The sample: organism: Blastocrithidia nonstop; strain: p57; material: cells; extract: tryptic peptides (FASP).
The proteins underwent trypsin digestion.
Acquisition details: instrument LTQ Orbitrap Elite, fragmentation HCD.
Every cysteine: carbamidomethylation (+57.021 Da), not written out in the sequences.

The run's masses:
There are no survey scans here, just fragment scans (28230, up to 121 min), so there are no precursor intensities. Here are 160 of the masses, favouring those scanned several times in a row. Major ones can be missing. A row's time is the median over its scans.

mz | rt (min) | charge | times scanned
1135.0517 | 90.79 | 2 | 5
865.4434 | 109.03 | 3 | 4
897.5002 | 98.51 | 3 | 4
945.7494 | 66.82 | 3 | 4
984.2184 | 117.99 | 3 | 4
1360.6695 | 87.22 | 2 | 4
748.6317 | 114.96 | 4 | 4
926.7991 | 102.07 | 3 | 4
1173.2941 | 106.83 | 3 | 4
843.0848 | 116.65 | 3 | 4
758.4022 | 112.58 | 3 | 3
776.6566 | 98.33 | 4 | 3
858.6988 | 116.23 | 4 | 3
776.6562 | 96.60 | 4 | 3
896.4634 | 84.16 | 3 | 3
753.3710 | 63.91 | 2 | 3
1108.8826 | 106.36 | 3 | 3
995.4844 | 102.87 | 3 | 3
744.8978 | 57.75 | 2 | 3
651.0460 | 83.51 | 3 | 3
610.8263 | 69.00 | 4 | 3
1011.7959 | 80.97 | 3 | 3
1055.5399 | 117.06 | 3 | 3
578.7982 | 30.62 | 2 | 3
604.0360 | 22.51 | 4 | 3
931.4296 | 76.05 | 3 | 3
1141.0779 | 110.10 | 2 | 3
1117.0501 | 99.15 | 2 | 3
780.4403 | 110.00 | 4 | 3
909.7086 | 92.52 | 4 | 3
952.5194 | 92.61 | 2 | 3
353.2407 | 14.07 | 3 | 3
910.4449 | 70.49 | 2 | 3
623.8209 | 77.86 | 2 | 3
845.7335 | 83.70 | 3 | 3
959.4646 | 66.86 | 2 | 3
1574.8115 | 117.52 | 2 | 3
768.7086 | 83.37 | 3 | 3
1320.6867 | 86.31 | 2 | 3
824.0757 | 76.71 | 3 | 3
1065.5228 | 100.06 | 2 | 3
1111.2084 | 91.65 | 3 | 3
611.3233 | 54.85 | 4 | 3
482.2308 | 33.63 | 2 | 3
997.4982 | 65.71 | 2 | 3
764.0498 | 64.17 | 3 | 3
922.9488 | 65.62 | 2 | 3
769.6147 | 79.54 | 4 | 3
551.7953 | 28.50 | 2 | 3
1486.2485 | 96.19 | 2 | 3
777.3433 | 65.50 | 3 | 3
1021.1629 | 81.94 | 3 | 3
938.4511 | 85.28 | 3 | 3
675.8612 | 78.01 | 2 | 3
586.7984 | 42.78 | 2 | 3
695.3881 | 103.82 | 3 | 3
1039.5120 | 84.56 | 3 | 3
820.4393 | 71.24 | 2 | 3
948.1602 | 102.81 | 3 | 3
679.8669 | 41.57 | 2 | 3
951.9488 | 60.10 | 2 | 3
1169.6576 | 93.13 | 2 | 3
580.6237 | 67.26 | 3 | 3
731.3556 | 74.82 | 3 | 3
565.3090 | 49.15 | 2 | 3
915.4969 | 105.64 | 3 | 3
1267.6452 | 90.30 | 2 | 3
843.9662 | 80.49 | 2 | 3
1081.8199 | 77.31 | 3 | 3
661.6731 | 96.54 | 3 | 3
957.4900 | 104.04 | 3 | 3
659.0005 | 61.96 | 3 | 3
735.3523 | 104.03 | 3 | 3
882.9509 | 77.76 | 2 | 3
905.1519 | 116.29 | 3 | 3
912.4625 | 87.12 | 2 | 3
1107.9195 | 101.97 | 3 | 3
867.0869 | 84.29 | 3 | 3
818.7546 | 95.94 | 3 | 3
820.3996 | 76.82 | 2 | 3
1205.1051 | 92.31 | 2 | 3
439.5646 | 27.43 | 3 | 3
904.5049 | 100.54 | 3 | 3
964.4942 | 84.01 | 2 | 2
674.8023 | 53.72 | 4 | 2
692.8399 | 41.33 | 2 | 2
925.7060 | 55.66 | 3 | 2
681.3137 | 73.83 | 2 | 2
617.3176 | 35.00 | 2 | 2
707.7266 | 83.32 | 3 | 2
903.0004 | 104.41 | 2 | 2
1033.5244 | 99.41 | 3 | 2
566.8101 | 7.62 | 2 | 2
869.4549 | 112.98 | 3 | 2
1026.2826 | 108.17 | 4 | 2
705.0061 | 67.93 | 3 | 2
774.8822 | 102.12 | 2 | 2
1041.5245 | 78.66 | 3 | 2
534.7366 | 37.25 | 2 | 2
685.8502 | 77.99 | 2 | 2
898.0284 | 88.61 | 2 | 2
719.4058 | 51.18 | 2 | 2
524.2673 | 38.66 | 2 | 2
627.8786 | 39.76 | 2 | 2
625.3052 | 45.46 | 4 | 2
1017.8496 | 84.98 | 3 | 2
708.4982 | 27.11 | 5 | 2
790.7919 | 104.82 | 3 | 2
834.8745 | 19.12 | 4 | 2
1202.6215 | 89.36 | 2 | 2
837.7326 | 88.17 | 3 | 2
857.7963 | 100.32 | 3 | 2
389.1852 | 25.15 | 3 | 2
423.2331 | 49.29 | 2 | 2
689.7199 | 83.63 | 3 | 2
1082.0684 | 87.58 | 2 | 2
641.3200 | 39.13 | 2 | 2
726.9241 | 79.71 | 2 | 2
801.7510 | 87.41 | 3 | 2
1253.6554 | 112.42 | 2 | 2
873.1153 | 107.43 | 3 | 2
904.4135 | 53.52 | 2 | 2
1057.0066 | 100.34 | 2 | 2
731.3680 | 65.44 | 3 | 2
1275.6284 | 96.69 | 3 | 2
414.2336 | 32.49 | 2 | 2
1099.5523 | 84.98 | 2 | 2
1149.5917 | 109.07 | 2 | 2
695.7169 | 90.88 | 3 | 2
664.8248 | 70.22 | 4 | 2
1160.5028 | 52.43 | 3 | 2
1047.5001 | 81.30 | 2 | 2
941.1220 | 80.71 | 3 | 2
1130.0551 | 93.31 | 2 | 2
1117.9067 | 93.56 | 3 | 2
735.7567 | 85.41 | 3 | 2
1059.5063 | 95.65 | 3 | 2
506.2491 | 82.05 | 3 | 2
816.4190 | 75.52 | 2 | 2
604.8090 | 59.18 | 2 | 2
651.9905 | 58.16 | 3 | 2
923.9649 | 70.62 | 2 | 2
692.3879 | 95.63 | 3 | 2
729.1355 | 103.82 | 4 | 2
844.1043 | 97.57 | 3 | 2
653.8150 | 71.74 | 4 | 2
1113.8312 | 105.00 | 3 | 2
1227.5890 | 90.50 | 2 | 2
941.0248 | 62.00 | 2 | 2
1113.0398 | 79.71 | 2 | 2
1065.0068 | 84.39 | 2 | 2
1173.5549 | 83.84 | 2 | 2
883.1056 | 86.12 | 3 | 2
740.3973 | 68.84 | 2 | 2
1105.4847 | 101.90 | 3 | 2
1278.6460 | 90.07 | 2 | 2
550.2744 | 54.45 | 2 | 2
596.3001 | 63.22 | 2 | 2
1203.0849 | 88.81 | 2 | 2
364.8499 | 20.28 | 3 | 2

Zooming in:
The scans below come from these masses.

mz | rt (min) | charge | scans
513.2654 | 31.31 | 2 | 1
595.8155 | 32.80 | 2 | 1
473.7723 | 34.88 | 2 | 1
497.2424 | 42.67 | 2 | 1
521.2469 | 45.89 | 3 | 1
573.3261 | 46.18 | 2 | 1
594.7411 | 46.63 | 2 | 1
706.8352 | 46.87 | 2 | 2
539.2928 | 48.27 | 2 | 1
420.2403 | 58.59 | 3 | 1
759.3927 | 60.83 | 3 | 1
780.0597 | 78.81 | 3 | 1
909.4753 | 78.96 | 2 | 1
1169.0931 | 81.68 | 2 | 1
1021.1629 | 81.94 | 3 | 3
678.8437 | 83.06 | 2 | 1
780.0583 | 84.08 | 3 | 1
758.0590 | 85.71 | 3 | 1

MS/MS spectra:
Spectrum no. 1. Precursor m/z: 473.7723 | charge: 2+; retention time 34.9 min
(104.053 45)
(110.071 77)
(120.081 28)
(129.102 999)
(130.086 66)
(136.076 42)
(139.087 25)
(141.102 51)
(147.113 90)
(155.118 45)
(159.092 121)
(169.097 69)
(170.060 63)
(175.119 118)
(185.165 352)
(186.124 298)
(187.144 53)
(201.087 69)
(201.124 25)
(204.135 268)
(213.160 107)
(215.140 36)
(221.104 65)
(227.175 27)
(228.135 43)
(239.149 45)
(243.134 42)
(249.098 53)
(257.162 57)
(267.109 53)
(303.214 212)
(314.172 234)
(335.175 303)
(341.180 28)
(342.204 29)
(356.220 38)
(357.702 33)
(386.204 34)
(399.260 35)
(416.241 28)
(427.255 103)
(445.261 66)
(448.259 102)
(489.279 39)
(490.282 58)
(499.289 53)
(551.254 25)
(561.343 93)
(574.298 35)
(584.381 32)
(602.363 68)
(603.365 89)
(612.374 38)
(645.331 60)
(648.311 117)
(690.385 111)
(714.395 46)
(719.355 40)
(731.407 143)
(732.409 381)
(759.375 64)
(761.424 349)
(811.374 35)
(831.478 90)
Fragment matches:
| m/z | ion |
|---|---|
| 147.113 | y1 |
| 204.135 | y2 |
| 335.175 | y3 |
| 448.259 | y4 |
| 561.343 | y5 |
| 690.385 | y6 |
| 761.424 | y7 |
| 445.261 | y8²⁺ |
| 186.124 | b2 |
| 257.162 | b3 |
| 386.204 | b4 |
| 499.289 | b5 |
| 612.374 | b6 |
| 129.102 | y1-H2O |
| 130.086 | y1-NH3 |
| 169.097 | b2-NH3 |
| 239.149 | b3-H2O |
| 584.381 | a6 |
| 314.172 | internal AEL |
| 356.220 | internal ELI |
| 427.255 | internal AELI |
| 104.053 | imm(M) |
Candidate: GKAELIMGK
Certainty: 99%

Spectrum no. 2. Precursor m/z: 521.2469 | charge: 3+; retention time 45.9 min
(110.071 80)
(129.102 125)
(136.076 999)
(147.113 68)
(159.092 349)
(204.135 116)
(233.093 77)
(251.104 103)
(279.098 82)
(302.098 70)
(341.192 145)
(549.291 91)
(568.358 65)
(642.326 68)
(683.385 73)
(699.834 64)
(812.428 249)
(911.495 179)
Fragment matches:
| m/z | ion |
|---|---|
| 147.113 | y1 |
| 204.135 | y2 |
| 341.192 | y3 |
| 568.358 | y5 |
| 683.385 | y6 |
| 812.428 | y7 |
| 911.495 | y8 |
| 549.291 | y9²⁺ |
| 642.326 | y11²⁺ |
| 699.834 | y12²⁺ |
| 279.098 | b2 |
| 129.102 | y1-H2O |
| 251.104 | a2 |
| 302.098 | internal DGE |
| 110.071 | imm(H) |
| 136.076 | imm(Y) |
| 159.092 | imm(W) |
Candidate: YDGEWVEDKVHGK
Certainty: 99%

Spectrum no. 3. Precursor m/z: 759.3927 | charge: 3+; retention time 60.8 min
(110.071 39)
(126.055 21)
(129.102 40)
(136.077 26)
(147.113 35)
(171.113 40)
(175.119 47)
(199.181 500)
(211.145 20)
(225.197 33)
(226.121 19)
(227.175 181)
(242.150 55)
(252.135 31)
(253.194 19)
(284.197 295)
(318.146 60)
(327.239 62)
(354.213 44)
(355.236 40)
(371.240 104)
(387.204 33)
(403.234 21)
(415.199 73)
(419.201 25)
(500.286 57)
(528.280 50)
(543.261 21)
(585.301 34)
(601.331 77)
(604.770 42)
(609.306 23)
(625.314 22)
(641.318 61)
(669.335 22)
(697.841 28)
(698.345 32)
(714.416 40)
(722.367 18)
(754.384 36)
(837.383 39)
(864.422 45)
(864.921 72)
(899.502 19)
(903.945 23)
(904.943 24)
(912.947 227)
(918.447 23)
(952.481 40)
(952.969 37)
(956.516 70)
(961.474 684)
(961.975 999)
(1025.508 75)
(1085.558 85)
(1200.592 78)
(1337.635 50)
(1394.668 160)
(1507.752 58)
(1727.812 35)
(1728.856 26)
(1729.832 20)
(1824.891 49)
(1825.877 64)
Fragment matches:
| m/z | ion |
|---|---|
| 175.119 | y1 |
| 371.240 | y3 |
| 500.286 | y4 |
| 601.331 | y5 |
| 714.416 | y6 |
| 899.502 | y8 |
| 956.516 | y9 |
| 1085.558 | y10 |
| 1200.592 | y11 |
| 1337.635 | y12 |
| 669.335 | y12²⁺ |
| 1394.668 | y13 |
| 697.841 | y13²⁺ |
| 1507.752 | y14 |
| 754.384 | y14²⁺ |
| 864.422 | y16²⁺ |
| 1824.891 | y17 |
| 912.947 | y17²⁺ |
| 961.474 | y18²⁺ |
| 1025.508 | y20²⁺ |
| 227.175 | b2 |
| 284.197 | b3 |
| 355.236 | b4 |
| 354.213 | y3-NH3 |
| 903.945 | y17-H2O²⁺ |
| 952.481 | y18-H2O²⁺ |
| 952.969 | y18-NH3²⁺ |
| 199.181 | a2 |
| 327.239 | a4 |
| 171.113 | internal IG |
| 226.121 | internal GAP |
| 242.150 | internal QL |
| 252.135 | internal PPG |
| 318.146 | internal PGY |
| 415.199 | internal PPGY |
| 528.280 | internal PPGYI |
| 585.301 | internal PPGYIG |
| 625.314 | internal PGYIGH |
| 110.071 | imm(H) |
| 136.077 | imm(Y) |
| 698.345 | y13²⁺ iso1 |
| 864.921 | y16²⁺ iso1 |
| 961.975 | y18²⁺ iso1 |
Candidate: LIGAPPGYIGHDEGGQLTEPVR
Certainty: 99%

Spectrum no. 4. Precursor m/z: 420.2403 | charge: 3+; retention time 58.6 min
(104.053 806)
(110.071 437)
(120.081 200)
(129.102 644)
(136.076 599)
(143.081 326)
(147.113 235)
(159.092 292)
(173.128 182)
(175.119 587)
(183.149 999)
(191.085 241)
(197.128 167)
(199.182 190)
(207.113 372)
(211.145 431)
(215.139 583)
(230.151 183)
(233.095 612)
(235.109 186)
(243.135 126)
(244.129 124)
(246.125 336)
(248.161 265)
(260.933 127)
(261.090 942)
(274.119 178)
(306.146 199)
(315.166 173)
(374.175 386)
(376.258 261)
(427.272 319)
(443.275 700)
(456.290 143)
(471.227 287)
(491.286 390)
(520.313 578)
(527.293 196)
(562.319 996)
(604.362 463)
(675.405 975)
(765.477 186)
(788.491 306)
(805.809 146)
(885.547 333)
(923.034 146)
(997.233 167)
Fragment matches:
| m/z | ion |
|---|---|
| 147.113 | y1 |
| 248.161 | y2 |
| 376.258 | y3 |
| 491.286 | y4 |
| 562.319 | y5 |
| 675.405 | y6 |
| 788.491 | y7 |
| 885.547 | y8 |
| 443.275 | y8²⁺ |
| 261.090 | b2 |
| 374.175 | b3 |
| 471.227 | b4 |
| 129.102 | y1-H2O |
| 230.151 | y2-H2O |
| 233.095 | a2 |
| 183.149 | internal IP-CO |
| 211.145 | internal IP |
| 215.139 | internal EI-CO |
| 243.135 | internal EI |
| 244.129 | internal DK |
| 315.166 | internal ADK |
| 104.053 | imm(M) |
Candidate: MEIPIIADKTK
Certainty: 99%

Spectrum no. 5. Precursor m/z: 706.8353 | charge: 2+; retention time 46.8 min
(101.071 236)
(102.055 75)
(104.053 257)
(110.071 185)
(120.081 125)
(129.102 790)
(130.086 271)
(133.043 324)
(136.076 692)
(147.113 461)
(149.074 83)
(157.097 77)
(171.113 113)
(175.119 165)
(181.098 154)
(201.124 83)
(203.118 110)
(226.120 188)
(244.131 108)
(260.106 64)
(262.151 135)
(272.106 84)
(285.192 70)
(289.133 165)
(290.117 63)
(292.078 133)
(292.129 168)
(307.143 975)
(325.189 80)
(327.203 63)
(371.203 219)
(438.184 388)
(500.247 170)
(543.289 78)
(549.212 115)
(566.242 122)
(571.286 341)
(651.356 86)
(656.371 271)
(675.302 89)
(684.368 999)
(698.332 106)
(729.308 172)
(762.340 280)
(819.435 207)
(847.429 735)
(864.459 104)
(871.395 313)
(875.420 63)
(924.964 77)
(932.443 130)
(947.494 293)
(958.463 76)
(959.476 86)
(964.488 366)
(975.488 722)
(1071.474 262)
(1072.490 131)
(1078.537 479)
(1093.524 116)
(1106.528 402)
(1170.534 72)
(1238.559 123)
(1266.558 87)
Fragment matches:
| m/z | ion |
|---|---|
| 147.113 | y1 |
| 307.143 | y2 |
| 438.184 | y3 |
| 566.242 | y4 |
| 729.308 | y5 |
| 371.203 | b3 |
| 500.247 | b4 |
| 571.286 | b5 |
| 684.368 | b6 |
| 847.429 | b7 |
| 975.488 | b8 |
| 1106.528 | b9 |
| 1266.558 | b10 |
| 129.102 | y1-H2O |
| 130.086 | y1-NH3 |
| 289.133 | y2-H2O |
| 290.117 | y2-NH3 |
| 549.212 | y4-NH3 |
| 1238.559 | y10-H2O |
| 958.463 | b8-NH3 |
| 543.289 | a5 |
| 656.371 | a6 |
| 819.435 | a7 |
| 947.494 | a8 |
| 1078.537 | a9 |
| 260.106 | internal QM |
| 292.078 | internal MC |
| 292.129 | internal YQ |
| 101.071 | imm(Q) |
| 102.055 | imm(E) |
| 104.053 | imm(M) |
| 133.043 | imm(C(cam)) |
| 136.076 | imm(Y) |
Candidate: RVDEAIYQMCK
Certainty: 99%

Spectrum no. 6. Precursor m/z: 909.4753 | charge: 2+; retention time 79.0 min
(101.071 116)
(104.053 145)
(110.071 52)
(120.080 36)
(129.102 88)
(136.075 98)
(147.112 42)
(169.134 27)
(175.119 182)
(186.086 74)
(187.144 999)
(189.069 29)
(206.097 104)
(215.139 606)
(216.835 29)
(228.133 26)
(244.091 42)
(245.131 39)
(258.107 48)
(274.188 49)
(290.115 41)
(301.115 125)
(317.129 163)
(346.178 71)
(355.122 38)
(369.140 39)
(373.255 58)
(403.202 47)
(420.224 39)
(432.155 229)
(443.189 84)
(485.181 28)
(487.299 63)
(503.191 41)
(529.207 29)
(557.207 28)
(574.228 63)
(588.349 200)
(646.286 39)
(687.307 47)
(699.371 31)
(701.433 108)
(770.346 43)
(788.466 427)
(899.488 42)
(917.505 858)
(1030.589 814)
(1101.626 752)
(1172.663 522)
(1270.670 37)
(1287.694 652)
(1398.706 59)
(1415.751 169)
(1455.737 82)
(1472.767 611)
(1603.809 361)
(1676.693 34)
Fragment matches:
| m/z | ion |
|---|---|
| 175.119 | y1 |
| 274.188 | y2 |
| 373.255 | y3 |
| 487.299 | y4 |
| 588.349 | y5 |
| 701.433 | y6 |
| 788.466 | y7 |
| 917.505 | y8 |
| 1030.589 | y9 |
| 1101.626 | y10 |
| 1172.663 | y11 |
| 1287.694 | y12 |
| 1415.751 | y13 |
| 1472.767 | y14 |
| 1603.809 | y15 |
| 215.139 | b2 |
| 346.178 | b3 |
| 403.202 | b4 |
| 646.286 | b6 |
| 899.488 | y8-H2O |
| 1270.670 | y12-NH3 |
| 699.371 | y13-H2O²⁺ |
| 1455.737 | y14-NH3 |
| 770.346 | b8-H2O |
| 187.144 | a2 |
| 186.086 | internal GQ |
| 189.069 | internal MG |
| 244.091 | internal QD |
| 245.131 | internal IM |
| 258.107 | internal DAA |
| 301.115 | internal GQD |
| 317.129 | internal MGQ |
| 432.155 | internal MGQD |
| 101.071 | imm(Q) |
| 104.053 | imm(M) |
Candidate: TIMGQDAAIESITNVVR
Certainty: 99%

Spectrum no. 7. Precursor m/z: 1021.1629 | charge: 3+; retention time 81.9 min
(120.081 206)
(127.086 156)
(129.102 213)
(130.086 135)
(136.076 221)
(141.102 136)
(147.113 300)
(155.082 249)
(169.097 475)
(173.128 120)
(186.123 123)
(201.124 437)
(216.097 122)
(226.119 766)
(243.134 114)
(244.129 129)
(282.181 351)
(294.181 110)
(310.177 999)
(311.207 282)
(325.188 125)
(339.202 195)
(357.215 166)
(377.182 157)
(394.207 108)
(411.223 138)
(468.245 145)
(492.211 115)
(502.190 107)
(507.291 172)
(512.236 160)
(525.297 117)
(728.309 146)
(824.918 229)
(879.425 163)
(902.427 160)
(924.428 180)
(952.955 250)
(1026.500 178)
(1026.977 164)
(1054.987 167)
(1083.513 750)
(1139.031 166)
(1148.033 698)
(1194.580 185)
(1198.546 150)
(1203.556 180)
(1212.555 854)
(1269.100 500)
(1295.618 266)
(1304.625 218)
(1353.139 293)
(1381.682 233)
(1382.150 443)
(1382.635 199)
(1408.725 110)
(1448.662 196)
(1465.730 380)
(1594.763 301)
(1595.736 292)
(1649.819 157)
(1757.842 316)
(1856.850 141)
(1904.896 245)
Fragment matches:
| m/z | ion |
|---|---|
| 147.113 | y1 |
| 310.177 | y2 |
| 512.236 | y4 |
| 728.309 | y6 |
| 924.428 | y8 |
| 1194.580 | y10 |
| 1295.618 | y11 |
| 1408.725 | y12 |
| 1465.730 | y13 |
| 1594.763 | y14 |
| 1757.842 | y15 |
| 879.425 | y15²⁺ |
| 1904.896 | y16 |
| 952.955 | y16²⁺ |
| 1026.500 | y17²⁺ |
| 1054.987 | y18²⁺ |
| 1083.513 | y19²⁺ |
| 1148.033 | y20²⁺ |
| 1212.555 | y21²⁺ |
| 1269.100 | y22²⁺ |
| 1304.625 | y23²⁺ |
| 1353.139 | y24²⁺ |
| 201.124 | b2 |
| 357.215 | b4 |
| 525.297 | b6 |
| 129.102 | y1-H2O |
| 130.086 | y1-NH3 |
| 1139.031 | y20-H2O²⁺ |
| 1203.556 | y21-H2O²⁺ |
| 282.181 | b3-H2O |
| 339.202 | b4-H2O |
| 507.291 | b6-H2O |
| 173.128 | a2 |
| 127.086 | internal GP-CO |
| 141.102 | internal PA-CO |
| 155.082 | internal GP |
| 169.097 | internal PA |
| 216.097 | internal TN |
| 226.119 | internal GPA |
| 243.134 | internal LE |
| 244.129 | internal SVG |
| 325.188 | internal VGPA |
| 411.223 | internal PALE |
| 120.081 | imm(F) |
| 136.076 | imm(Y) |
Candidate: LSVGPALEEGGFFYEGLTNRPVSESDYK
Certainty: 99%

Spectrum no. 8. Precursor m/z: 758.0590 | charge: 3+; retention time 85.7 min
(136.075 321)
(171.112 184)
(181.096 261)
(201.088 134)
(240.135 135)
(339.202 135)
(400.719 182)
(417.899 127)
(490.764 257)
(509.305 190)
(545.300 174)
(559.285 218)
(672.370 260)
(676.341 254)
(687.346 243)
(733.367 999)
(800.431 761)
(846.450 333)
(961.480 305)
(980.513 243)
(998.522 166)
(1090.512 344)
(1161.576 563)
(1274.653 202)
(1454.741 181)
Fragment matches:
| m/z | ion |
|---|---|
| 545.300 | y4 |
| 676.341 | y5 |
| 733.367 | y6 |
| 846.450 | y7 |
| 961.480 | y8 |
| 1090.512 | y9 |
| 1161.576 | y10 |
| 1274.653 | y11 |
| 509.305 | b6 |
| 672.370 | b7 |
| 800.431 | b8 |
| 998.522 | b10 |
| 1454.741 | y13-H2O |
| 980.513 | b10-H2O |
| 171.112 | internal AV |
| 201.088 | internal AE |
| 240.135 | internal PAA |
| 339.202 | internal PAAV |
| 559.285 | internal PAAVGY |
| 136.075 | imm(Y) |
Candidate: IPAAVGYQPTLAEDLGMLQER
Certainty: 98%

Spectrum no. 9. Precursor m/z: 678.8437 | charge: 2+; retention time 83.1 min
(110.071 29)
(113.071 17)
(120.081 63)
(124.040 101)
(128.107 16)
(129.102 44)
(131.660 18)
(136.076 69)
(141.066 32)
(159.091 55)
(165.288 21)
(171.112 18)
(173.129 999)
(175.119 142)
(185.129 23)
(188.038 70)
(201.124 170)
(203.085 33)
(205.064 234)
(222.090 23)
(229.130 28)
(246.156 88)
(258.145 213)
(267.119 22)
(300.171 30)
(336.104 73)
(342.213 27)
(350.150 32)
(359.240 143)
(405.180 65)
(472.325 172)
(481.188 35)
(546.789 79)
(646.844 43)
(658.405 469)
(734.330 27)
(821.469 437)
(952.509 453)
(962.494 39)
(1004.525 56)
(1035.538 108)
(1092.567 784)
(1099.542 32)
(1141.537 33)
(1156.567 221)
Fragment matches:
| m/z | ion |
|---|---|
| 175.119 | y1 |
| 246.156 | y2 |
| 359.240 | y3 |
| 472.325 | y4 |
| 658.405 | y5 |
| 821.469 | y6 |
| 952.509 | y7 |
| 1099.542 | y8 |
| 1156.567 | y9 |
| 201.124 | b2 |
| 258.145 | b3 |
| 405.180 | b4 |
| 229.130 | y2-NH3 |
| 342.213 | y3-NH3 |
| 1092.567 | y9-CH4SO |
| 173.129 | a2 |
| 646.844 | precursor-CH4SO²⁺ |
| 171.112 | internal IG |
| 185.129 | internal LA |
| 205.064 | internal GM[Oxidation] |
| 300.171 | internal WL |
| 336.104 | internal GM[Oxidation]M |
| 350.150 | internal YW |
| 481.188 | internal MYW |
| 136.076 | imm(Y) |
| 159.091 | imm(W) |
Candidate: SIGM[Oxidation]MYWLLAR
Certainty: 99%

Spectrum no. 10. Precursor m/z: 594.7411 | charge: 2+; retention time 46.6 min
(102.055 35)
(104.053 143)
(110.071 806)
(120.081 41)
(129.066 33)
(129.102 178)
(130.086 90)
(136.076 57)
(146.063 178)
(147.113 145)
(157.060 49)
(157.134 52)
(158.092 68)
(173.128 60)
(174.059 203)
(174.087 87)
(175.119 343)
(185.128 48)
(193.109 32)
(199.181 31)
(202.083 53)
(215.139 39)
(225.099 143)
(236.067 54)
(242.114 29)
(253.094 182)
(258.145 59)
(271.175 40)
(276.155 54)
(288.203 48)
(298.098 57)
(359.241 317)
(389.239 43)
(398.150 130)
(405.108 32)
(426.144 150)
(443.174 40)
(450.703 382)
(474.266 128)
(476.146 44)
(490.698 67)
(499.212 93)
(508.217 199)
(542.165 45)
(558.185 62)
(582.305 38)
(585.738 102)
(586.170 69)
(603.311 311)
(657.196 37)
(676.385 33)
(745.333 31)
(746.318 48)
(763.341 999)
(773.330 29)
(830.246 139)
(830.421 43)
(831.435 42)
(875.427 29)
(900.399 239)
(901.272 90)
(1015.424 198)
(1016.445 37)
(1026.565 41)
Fragment matches:
| m/z | ion |
|---|---|
| 175.119 | y1 |
| 288.203 | y2 |
| 359.241 | y3 |
| 474.266 | y4 |
| 1015.424 | y8 |
| 508.217 | y8²⁺ |
| 174.059 | b1 |
| 830.246 | b6 |
| 158.092 | y1-NH3 |
| 271.175 | y2-NH3 |
| 499.212 | y8-H2O²⁺ |
| 146.063 | a1 |
| 585.738 | precursor-H2O²⁺ |
| 157.134 | internal AL-CO |
| 185.128 | internal AL |
| 298.098 | internal HC |
| 542.165 | internal EHCD |
| 102.055 | imm(E) |
| 104.053 | imm(M) |
| 110.071 | imm(H) |
Candidate: [Acetyl]-MEHCDDALR
Certainty: 65%

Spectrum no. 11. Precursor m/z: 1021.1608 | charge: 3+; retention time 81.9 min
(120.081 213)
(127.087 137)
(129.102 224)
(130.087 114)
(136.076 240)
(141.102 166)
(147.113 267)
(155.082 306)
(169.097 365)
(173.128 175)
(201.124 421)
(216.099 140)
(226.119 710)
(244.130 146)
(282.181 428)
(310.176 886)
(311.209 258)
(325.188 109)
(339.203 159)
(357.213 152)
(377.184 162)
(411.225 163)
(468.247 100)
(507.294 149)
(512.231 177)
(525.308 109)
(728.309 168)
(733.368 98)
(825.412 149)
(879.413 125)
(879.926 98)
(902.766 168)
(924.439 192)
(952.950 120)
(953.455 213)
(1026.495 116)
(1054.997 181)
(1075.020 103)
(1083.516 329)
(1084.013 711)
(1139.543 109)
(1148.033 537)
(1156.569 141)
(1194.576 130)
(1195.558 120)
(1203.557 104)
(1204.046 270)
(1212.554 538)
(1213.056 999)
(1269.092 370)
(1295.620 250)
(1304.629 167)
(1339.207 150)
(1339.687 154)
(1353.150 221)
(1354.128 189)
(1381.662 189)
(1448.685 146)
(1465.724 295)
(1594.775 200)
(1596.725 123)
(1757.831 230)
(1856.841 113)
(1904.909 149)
The same precursor as scan 7 and at about the same time. Shared peaks include that scan's y16²⁺, y17²⁺, y18²⁺, y19²⁺, y20²⁺, y21²⁺, y22²⁺ and y24²⁺.
Fragment matches:
| m/z | ion |
|---|---|
| 147.113 | y1 |
| 310.176 | y2 |
| 512.231 | y4 |
| 728.309 | y6 |
| 924.439 | y8 |
| 1194.576 | y10 |
| 1295.620 | y11 |
| 1465.724 | y13 |
| 733.368 | y13²⁺ |
| 1594.775 | y14 |
| 1757.831 | y15 |
| 879.413 | y15²⁺ |
| 1904.909 | y16 |
| 952.950 | y16²⁺ |
| 1026.495 | y17²⁺ |
| 1054.997 | y18²⁺ |
| 1083.516 | y19²⁺ |
| 1148.033 | y20²⁺ |
| 1212.554 | y21²⁺ |
| 1269.092 | y22²⁺ |
| 1353.150 | y24²⁺ |
| 1381.662 | y25²⁺ |
| 201.124 | b2 |
| 357.213 | b4 |
| 525.308 | b6 |
| 1304.629 | b13 |
| 129.102 | y1-H2O |
| 130.087 | y1-NH3 |
| 1448.685 | y13-NH3 |
| 1203.557 | y21-H2O²⁺ |
| 1204.046 | y21-NH3²⁺ |
| 282.181 | b3-H2O |
| 339.203 | b4-H2O |
| 507.294 | b6-H2O |
| 173.128 | a2 |
| 127.087 | internal GP-CO |
| 141.102 | internal PA-CO |
| 155.082 | internal GP |
| 169.097 | internal PA |
| 216.099 | internal TN |
| 226.119 | internal GPA |
| 244.130 | internal SVG |
| 325.188 | internal VGPA |
| 411.225 | internal PALE |
| 120.081 | imm(F) |
| 136.076 | imm(Y) |
| 953.455 | y16²⁺ iso1 |
| 1084.013 | y19²⁺ iso1 |
| 1213.056 | y21²⁺ iso1 |
Candidate: LSVGPALEEGGFFYEGLTNRPVSESDYK
Certainty: 99%

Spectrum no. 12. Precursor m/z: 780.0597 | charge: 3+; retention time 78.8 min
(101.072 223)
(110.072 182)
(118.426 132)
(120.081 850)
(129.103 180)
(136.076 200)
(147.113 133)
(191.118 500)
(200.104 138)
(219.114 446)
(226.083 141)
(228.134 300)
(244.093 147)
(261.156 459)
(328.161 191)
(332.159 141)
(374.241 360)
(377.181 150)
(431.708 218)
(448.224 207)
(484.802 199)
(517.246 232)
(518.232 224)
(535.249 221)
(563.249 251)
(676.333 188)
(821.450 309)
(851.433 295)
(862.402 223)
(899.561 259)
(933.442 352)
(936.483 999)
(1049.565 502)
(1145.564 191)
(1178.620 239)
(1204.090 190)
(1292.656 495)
Fragment matches:
| m/z | ion |
|---|---|
| 147.113 | y1 |
| 261.156 | y2 |
| 374.241 | y3 |
| 821.450 | y7 |
| 936.483 | y8 |
| 1049.565 | y9 |
| 1178.620 | y10 |
| 1292.656 | y11 |
| 219.114 | b2 |
| 377.181 | b4 |
| 448.224 | b5 |
| 535.249 | b6 |
| 862.402 | b9 |
| 933.442 | b10 |
| 129.103 | y1-H2O |
| 517.246 | b6-H2O |
| 191.118 | a2 |
| 200.104 | internal AQ |
| 226.083 | internal NE-H2O |
| 228.134 | internal IN |
| 244.093 | internal NE |
| 328.161 | internal AQQ |
| 101.072 | imm(Q) |
| 120.081 | imm(F) |
| 136.076 | imm(Y) |
Candidate: FASAASAQQAINELN[Deamidated]GYNILNK
Certainty: 98%

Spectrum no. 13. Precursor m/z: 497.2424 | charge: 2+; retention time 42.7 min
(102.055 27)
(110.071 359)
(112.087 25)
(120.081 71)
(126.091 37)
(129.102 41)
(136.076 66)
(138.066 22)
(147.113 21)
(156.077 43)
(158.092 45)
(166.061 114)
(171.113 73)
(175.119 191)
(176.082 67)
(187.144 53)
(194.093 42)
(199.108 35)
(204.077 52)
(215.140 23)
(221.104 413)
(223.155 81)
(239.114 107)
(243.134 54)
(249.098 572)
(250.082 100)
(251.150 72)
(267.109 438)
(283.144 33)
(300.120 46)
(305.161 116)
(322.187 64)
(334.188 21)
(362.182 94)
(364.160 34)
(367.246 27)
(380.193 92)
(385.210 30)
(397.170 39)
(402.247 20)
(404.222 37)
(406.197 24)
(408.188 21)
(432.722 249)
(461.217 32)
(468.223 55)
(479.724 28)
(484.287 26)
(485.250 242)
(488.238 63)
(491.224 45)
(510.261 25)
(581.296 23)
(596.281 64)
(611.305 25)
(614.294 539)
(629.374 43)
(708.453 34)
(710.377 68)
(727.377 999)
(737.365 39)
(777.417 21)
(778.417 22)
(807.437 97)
Fragment matches:
| m/z | ion |
|---|---|
| 175.119 | y1 |
| 322.187 | y2 |
| 485.250 | y3 |
| 614.294 | y4 |
| 727.377 | y5 |
| 432.722 | y6²⁺ |
| 267.109 | b2 |
| 380.193 | b3 |
| 158.092 | y1-NH3 |
| 305.161 | y2-NH3 |
| 468.223 | y3-NH3 |
| 596.281 | y4-H2O |
| 249.098 | b2-H2O |
| 362.182 | b3-H2O |
| 491.224 | b4-H2O |
| 102.055 | a1 |
| 239.114 | a2 |
| 488.238 | precursor-H2O²⁺ |
| 215.140 | internal LE-CO |
| 223.155 | internal HL-CO |
| 243.134 | internal LE |
| 251.150 | internal HL |
| 406.197 | internal LEY |
| 110.071 | imm(H) |
| 112.087 | imm(R-NH3) |
| 120.081 | imm(F) |
| 136.076 | imm(Y) |
Candidate: EHLEYFR
Certainty: 99%

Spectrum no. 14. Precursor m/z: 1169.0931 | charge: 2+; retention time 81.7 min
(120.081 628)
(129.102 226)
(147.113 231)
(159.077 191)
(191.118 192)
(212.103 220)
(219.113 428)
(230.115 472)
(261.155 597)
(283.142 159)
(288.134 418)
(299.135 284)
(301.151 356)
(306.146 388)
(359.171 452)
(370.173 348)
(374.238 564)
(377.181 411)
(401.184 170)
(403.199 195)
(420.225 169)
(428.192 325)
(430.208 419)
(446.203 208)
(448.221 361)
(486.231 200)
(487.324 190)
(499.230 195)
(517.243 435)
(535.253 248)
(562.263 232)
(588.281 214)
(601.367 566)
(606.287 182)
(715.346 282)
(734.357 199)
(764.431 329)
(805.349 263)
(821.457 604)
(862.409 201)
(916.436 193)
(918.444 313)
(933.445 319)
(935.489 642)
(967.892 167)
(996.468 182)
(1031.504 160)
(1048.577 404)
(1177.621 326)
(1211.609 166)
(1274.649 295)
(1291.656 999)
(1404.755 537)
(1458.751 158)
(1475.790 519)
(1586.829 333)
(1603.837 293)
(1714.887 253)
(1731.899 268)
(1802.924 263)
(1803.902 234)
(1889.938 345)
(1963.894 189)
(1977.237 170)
Relative to scan 12, this peptide measures about 0.99 Da lighter. Recurring here: scan 12's b5, b6, b9, b10, y1, y2, y3 and y7. Shifted by that mass: scan 12's y8 to 935.489, y9 to 1048.577, y10 to 1177.621, y11 to 1291.656.
Fragment matches:
| m/z | ion |
|---|---|
| 147.113 | y1 |
| 261.155 | y2 |
| 374.238 | y3 |
| 487.324 | y4 |
| 601.367 | y5 |
| 764.431 | y6 |
| 821.457 | y7 |
| 935.489 | y8 |
| 1048.577 | y9 |
| 1177.621 | y10 |
| 1291.656 | y11 |
| 1404.755 | y12 |
| 1475.790 | y13 |
| 1603.837 | y14 |
| 1731.899 | y15 |
| 1802.924 | y16 |
| 1889.938 | y17 |
| 219.113 | b2 |
| 306.146 | b3 |
| 377.181 | b4 |
| 448.221 | b5 |
| 535.253 | b6 |
| 606.287 | b7 |
| 734.357 | b8 |
| 862.409 | b9 |
| 933.445 | b10 |
| 129.102 | y1-H2O |
| 1274.649 | y11-NH3 |
| 1458.751 | y13-NH3 |
| 1586.829 | y14-NH3 |
| 1714.887 | y15-NH3 |
| 288.134 | b3-H2O |
| 359.171 | b4-H2O |
| 430.208 | b5-H2O |
| 517.243 | b6-H2O |
| 588.281 | b7-H2O |
| 191.118 | a2 |
| 420.225 | a5 |
| 159.077 | internal AS |
| 212.103 | internal ASA-H2O |
| 230.115 | internal ASA |
| 301.151 | internal ASAA |
| 120.081 | imm(F) |
Candidate: FASAASAQQAINELNGYNILNK
Certainty: 99%

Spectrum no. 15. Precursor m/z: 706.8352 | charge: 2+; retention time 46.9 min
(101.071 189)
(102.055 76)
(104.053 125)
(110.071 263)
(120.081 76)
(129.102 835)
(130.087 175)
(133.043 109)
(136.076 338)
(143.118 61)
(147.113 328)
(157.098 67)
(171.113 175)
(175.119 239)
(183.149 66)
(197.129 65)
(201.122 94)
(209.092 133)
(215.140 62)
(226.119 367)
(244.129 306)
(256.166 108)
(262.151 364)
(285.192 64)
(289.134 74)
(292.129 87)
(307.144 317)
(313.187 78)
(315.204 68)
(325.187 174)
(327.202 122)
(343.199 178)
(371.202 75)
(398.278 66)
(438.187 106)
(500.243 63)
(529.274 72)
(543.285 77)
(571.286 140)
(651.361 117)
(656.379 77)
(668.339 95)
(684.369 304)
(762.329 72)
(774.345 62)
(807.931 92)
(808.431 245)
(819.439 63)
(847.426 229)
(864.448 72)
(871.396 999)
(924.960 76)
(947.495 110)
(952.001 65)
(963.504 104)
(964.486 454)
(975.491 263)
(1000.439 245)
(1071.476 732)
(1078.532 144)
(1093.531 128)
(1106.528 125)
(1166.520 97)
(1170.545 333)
Same precursor as scan 5 and at about the same time. Recurring here: that scan's b5, b6, b7, b8, b9, y1, y2 and y3.
Fragment matches:
| m/z | ion |
|---|---|
| 147.113 | y1 |
| 307.144 | y2 |
| 438.187 | y3 |
| 371.202 | b3 |
| 500.243 | b4 |
| 571.286 | b5 |
| 684.369 | b6 |
| 847.426 | b7 |
| 975.491 | b8 |
| 1106.528 | b9 |
| 129.102 | y1-H2O |
| 130.087 | y1-NH3 |
| 289.134 | y2-H2O |
| 543.285 | a5 |
| 819.439 | a7 |
| 947.495 | a8 |
| 1078.532 | a9 |
| 101.071 | imm(Q) |
| 102.055 | imm(E) |
| 104.053 | imm(M) |
| 133.043 | imm(C(cam)) |
| 136.076 | imm(Y) |
Candidate: RVDEAIYQMCK
Certainty: 99%

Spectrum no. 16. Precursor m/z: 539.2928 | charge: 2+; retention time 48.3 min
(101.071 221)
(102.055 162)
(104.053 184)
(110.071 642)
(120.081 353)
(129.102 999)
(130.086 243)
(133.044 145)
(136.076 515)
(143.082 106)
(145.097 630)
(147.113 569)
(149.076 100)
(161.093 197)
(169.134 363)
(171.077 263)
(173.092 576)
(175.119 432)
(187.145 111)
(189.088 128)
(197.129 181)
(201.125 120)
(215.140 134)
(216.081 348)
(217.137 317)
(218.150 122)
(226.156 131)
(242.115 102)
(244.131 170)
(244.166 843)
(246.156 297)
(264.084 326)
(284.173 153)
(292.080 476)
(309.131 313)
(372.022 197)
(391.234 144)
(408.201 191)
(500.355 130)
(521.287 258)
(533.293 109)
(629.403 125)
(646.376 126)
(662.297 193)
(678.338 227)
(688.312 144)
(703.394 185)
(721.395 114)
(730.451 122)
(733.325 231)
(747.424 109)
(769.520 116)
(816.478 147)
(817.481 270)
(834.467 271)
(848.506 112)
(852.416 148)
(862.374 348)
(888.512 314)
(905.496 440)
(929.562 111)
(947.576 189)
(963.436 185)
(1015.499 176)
Fragment matches:
| m/z | ion |
|---|---|
| 147.113 | y1 |
| 218.150 | y2 |
| 533.293 | y5 |
| 646.376 | y6 |
| 747.424 | y7 |
| 834.467 | y8 |
| 905.496 | y9 |
| 173.092 | b2 |
| 244.131 | b3 |
| 129.102 | y1-H2O |
| 130.086 | y1-NH3 |
| 201.125 | y2-NH3 |
| 145.097 | a2 |
Candidate: TAASTLSDIAK
Certainty: 99%

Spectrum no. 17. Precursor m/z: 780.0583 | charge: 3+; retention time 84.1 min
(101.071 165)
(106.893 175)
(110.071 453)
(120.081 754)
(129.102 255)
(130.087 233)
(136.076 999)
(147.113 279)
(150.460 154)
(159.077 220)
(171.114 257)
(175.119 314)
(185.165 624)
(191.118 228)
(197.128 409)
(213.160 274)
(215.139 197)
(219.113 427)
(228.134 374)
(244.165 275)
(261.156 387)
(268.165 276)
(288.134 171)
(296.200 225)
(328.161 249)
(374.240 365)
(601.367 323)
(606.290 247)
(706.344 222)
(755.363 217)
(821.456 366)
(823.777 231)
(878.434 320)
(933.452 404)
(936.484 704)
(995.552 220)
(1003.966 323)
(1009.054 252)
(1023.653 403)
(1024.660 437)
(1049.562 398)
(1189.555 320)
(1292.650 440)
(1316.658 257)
Same precursor as scan 12, but 5 min later. The peaks in common include scan 12's b10, y1, y2, y3, y7, y8, y9 and y11.
Fragment matches:
| m/z | ion |
|---|---|
| 147.113 | y1 |
| 261.156 | y2 |
| 374.240 | y3 |
| 244.165 | y4²⁺ |
| 601.367 | y5 |
| 821.456 | y7 |
| 936.484 | y8 |
| 1049.562 | y9 |
| 1292.650 | y11 |
| 219.113 | b2 |
| 606.290 | b7 |
| 933.452 | b10 |
| 129.102 | y1-H2O |
| 130.087 | y1-NH3 |
| 288.134 | b3-H2O |
| 191.118 | a2 |
| 159.077 | internal AS |
| 228.134 | internal IN |
| 328.161 | internal AQQ |
| 101.071 | imm(Q) |
| 120.081 | imm(F) |
| 136.076 | imm(Y) |
Candidate: FASAASAQQAINELN[Deamidated]GYNILNK
Certainty: 99%

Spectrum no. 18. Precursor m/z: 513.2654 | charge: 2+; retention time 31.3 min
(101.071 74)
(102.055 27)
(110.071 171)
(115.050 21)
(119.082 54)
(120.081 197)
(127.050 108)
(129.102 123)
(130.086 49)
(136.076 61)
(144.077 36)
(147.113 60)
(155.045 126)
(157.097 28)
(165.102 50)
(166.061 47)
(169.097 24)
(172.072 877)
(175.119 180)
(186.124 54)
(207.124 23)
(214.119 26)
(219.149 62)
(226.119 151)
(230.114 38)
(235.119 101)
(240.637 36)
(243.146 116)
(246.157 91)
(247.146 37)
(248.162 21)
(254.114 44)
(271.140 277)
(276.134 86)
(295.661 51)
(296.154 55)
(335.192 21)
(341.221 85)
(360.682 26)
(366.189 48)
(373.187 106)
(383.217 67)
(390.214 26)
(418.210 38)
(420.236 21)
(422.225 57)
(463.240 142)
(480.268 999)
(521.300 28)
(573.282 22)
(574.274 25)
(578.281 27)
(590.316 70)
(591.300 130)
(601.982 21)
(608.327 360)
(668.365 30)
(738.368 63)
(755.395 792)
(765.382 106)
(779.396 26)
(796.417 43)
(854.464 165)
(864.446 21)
Fragment matches:
| m/z | ion |
|---|---|
| 175.119 | y1 |
| 246.157 | y2 |
| 383.217 | y3 |
| 480.268 | y4 |
| 240.637 | y4²⁺ |
| 608.327 | y5 |
| 755.395 | y6 |
| 854.464 | y7 |
| 172.072 | b2 |
| 271.140 | b3 |
| 418.210 | b4 |
| 366.189 | y3-NH3 |
| 463.240 | y4-NH3 |
| 591.300 | y5-NH3 |
| 296.154 | y5-NH3²⁺ |
| 738.368 | y6-NH3 |
| 155.045 | b2-NH3 |
| 254.114 | b3-NH3 |
| 144.077 | a2 |
| 243.146 | a3 |
| 390.214 | a4 |
| 186.124 | internal NV-CO |
| 207.124 | internal PH-CO |
| 214.119 | internal NV |
| 219.149 | internal VF-CO |
| 226.119 | internal QP |
| 235.119 | internal PH |
| 247.146 | internal VF |
| 276.134 | internal FQ |
| 373.187 | internal FQP |
| 101.071 | imm(Q) |
| 110.071 | imm(H) |
| 120.081 | imm(F) |
Candidate: GNVFQPHAR
Certainty: 99%

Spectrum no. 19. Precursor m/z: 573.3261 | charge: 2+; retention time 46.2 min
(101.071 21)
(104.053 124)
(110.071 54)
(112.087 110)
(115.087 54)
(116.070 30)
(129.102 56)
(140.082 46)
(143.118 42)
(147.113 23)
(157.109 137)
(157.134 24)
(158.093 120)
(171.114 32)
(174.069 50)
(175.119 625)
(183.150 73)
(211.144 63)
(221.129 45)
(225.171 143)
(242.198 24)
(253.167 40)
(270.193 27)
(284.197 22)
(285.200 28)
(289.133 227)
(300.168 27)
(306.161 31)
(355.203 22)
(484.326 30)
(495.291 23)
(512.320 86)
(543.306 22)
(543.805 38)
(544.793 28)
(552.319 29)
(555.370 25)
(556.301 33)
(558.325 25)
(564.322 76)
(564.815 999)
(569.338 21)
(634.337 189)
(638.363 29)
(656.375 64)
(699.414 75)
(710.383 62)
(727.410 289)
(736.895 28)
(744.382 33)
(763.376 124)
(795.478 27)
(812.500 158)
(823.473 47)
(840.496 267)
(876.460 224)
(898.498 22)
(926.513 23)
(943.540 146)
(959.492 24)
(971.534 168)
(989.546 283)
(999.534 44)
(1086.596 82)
Fragment matches:
| m/z | ion |
|---|---|
| 175.119 | y1 |
| 306.161 | y2 |
| 634.337 | y6 |
| 763.376 | y7 |
| 876.460 | y8 |
| 989.546 | y9 |
| 270.193 | b2 |
| 512.320 | b4 |
| 569.338 | b5 |
| 656.375 | b6 |
| 727.410 | b7 |
| 840.496 | b8 |
| 971.534 | b9 |
| 157.109 | y1-H2O |
| 158.093 | y1-NH3 |
| 289.133 | y2-NH3 |
| 253.167 | b2-NH3 |
| 495.291 | b4-NH3 |
| 552.319 | b5-NH3 |
| 638.363 | b6-H2O |
| 710.383 | b7-NH3 |
| 355.203 | b7-H2O²⁺ |
| 823.473 | b8-NH3 |
| 242.198 | a2 |
| 484.326 | a4 |
| 699.414 | a7 |
| 812.500 | a8 |
| 943.540 | a9 |
| 564.322 | precursor-H2O²⁺ |
| 564.815 | precursor-NH3²⁺ |
| 104.053 | imm(M) |
| 112.087 | imm(R-NH3) |
Candidate: RLLEGSAIMR
Certainty: 99%

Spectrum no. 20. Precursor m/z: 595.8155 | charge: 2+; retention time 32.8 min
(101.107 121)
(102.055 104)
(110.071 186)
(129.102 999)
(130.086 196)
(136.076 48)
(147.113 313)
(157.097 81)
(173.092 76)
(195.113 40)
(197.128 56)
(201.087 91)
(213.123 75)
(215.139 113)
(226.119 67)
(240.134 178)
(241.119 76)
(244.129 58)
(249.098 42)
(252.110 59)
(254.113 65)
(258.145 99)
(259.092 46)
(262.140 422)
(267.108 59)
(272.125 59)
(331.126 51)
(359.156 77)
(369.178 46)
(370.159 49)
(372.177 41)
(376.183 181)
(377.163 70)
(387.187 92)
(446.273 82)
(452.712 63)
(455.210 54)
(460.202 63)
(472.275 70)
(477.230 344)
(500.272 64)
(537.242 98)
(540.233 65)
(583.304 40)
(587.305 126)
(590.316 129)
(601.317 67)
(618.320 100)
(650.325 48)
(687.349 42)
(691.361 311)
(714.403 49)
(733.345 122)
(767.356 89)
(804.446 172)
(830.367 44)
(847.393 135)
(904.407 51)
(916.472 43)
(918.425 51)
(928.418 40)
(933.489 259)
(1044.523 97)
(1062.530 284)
Fragment matches:
| m/z | ion |
|---|---|
| 147.113 | y1 |
| 262.140 | y2 |
| 376.183 | y3 |
| 477.230 | y4 |
| 590.316 | y5 |
| 691.361 | y6 |
| 804.446 | y7 |
| 933.489 | y8 |
| 1062.530 | y9 |
| 258.145 | b2 |
| 387.187 | b3 |
| 500.272 | b4 |
| 601.317 | b5 |
| 714.403 | b6 |
| 1044.523 | b9 |
| 129.102 | y1-H2O |
| 130.086 | y1-NH3 |
| 244.129 | y2-H2O |
| 359.156 | y3-NH3 |
| 460.202 | y4-NH3 |
| 240.134 | b2-H2O |
| 241.119 | b2-NH3 |
| 369.178 | b3-H2O |
| 370.159 | b3-NH3 |
| 583.304 | b5-H2O |
| 101.107 | a1 |
| 472.275 | a4 |
| 587.305 | precursor-NH3²⁺ |
| 197.128 | internal IT-H2O |
| 215.139 | internal IT |
| 259.092 | internal EE |
| 331.126 | internal TND |
| 372.177 | internal EEI |
| 102.055 | imm(E) |
Candidate: KEEITITNDK
Certainty: 99%

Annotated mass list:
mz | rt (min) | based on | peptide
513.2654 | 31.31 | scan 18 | GNVFQPHAR
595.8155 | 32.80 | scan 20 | KEEITITNDK
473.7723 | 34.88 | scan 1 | GKAELIMGK
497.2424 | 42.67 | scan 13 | EHLEYFR
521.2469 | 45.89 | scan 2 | YDGEWVEDKVHGK
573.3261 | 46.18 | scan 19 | RLLEGSAIMR
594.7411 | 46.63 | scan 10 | [Acetyl]-MEHCDDALR (uncertain)
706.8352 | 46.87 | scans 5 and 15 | RVDEAIYQMCK
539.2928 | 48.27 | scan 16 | TAASTLSDIAK
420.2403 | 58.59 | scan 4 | MEIPIIADKTK
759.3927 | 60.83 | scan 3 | LIGAPPGYIGHDEGGQLTEPVR
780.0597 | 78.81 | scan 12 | FASAASAQQAINELN[Deamidated]GYNILNK
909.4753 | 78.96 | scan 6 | TIMGQDAAIESITNVVR
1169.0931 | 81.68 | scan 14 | FASAASAQQAINELNGYNILNK
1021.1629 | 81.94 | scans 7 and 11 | LSVGPALEEGGFFYEGLTNRPVSESDYK
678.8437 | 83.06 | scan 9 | SIGM[Oxidation]MYWLLAR
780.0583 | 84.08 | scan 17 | FASAASAQQAINELN[Deamidated]GYNILNK
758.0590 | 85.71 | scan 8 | IPAAVGYQPTLAEDLGMLQER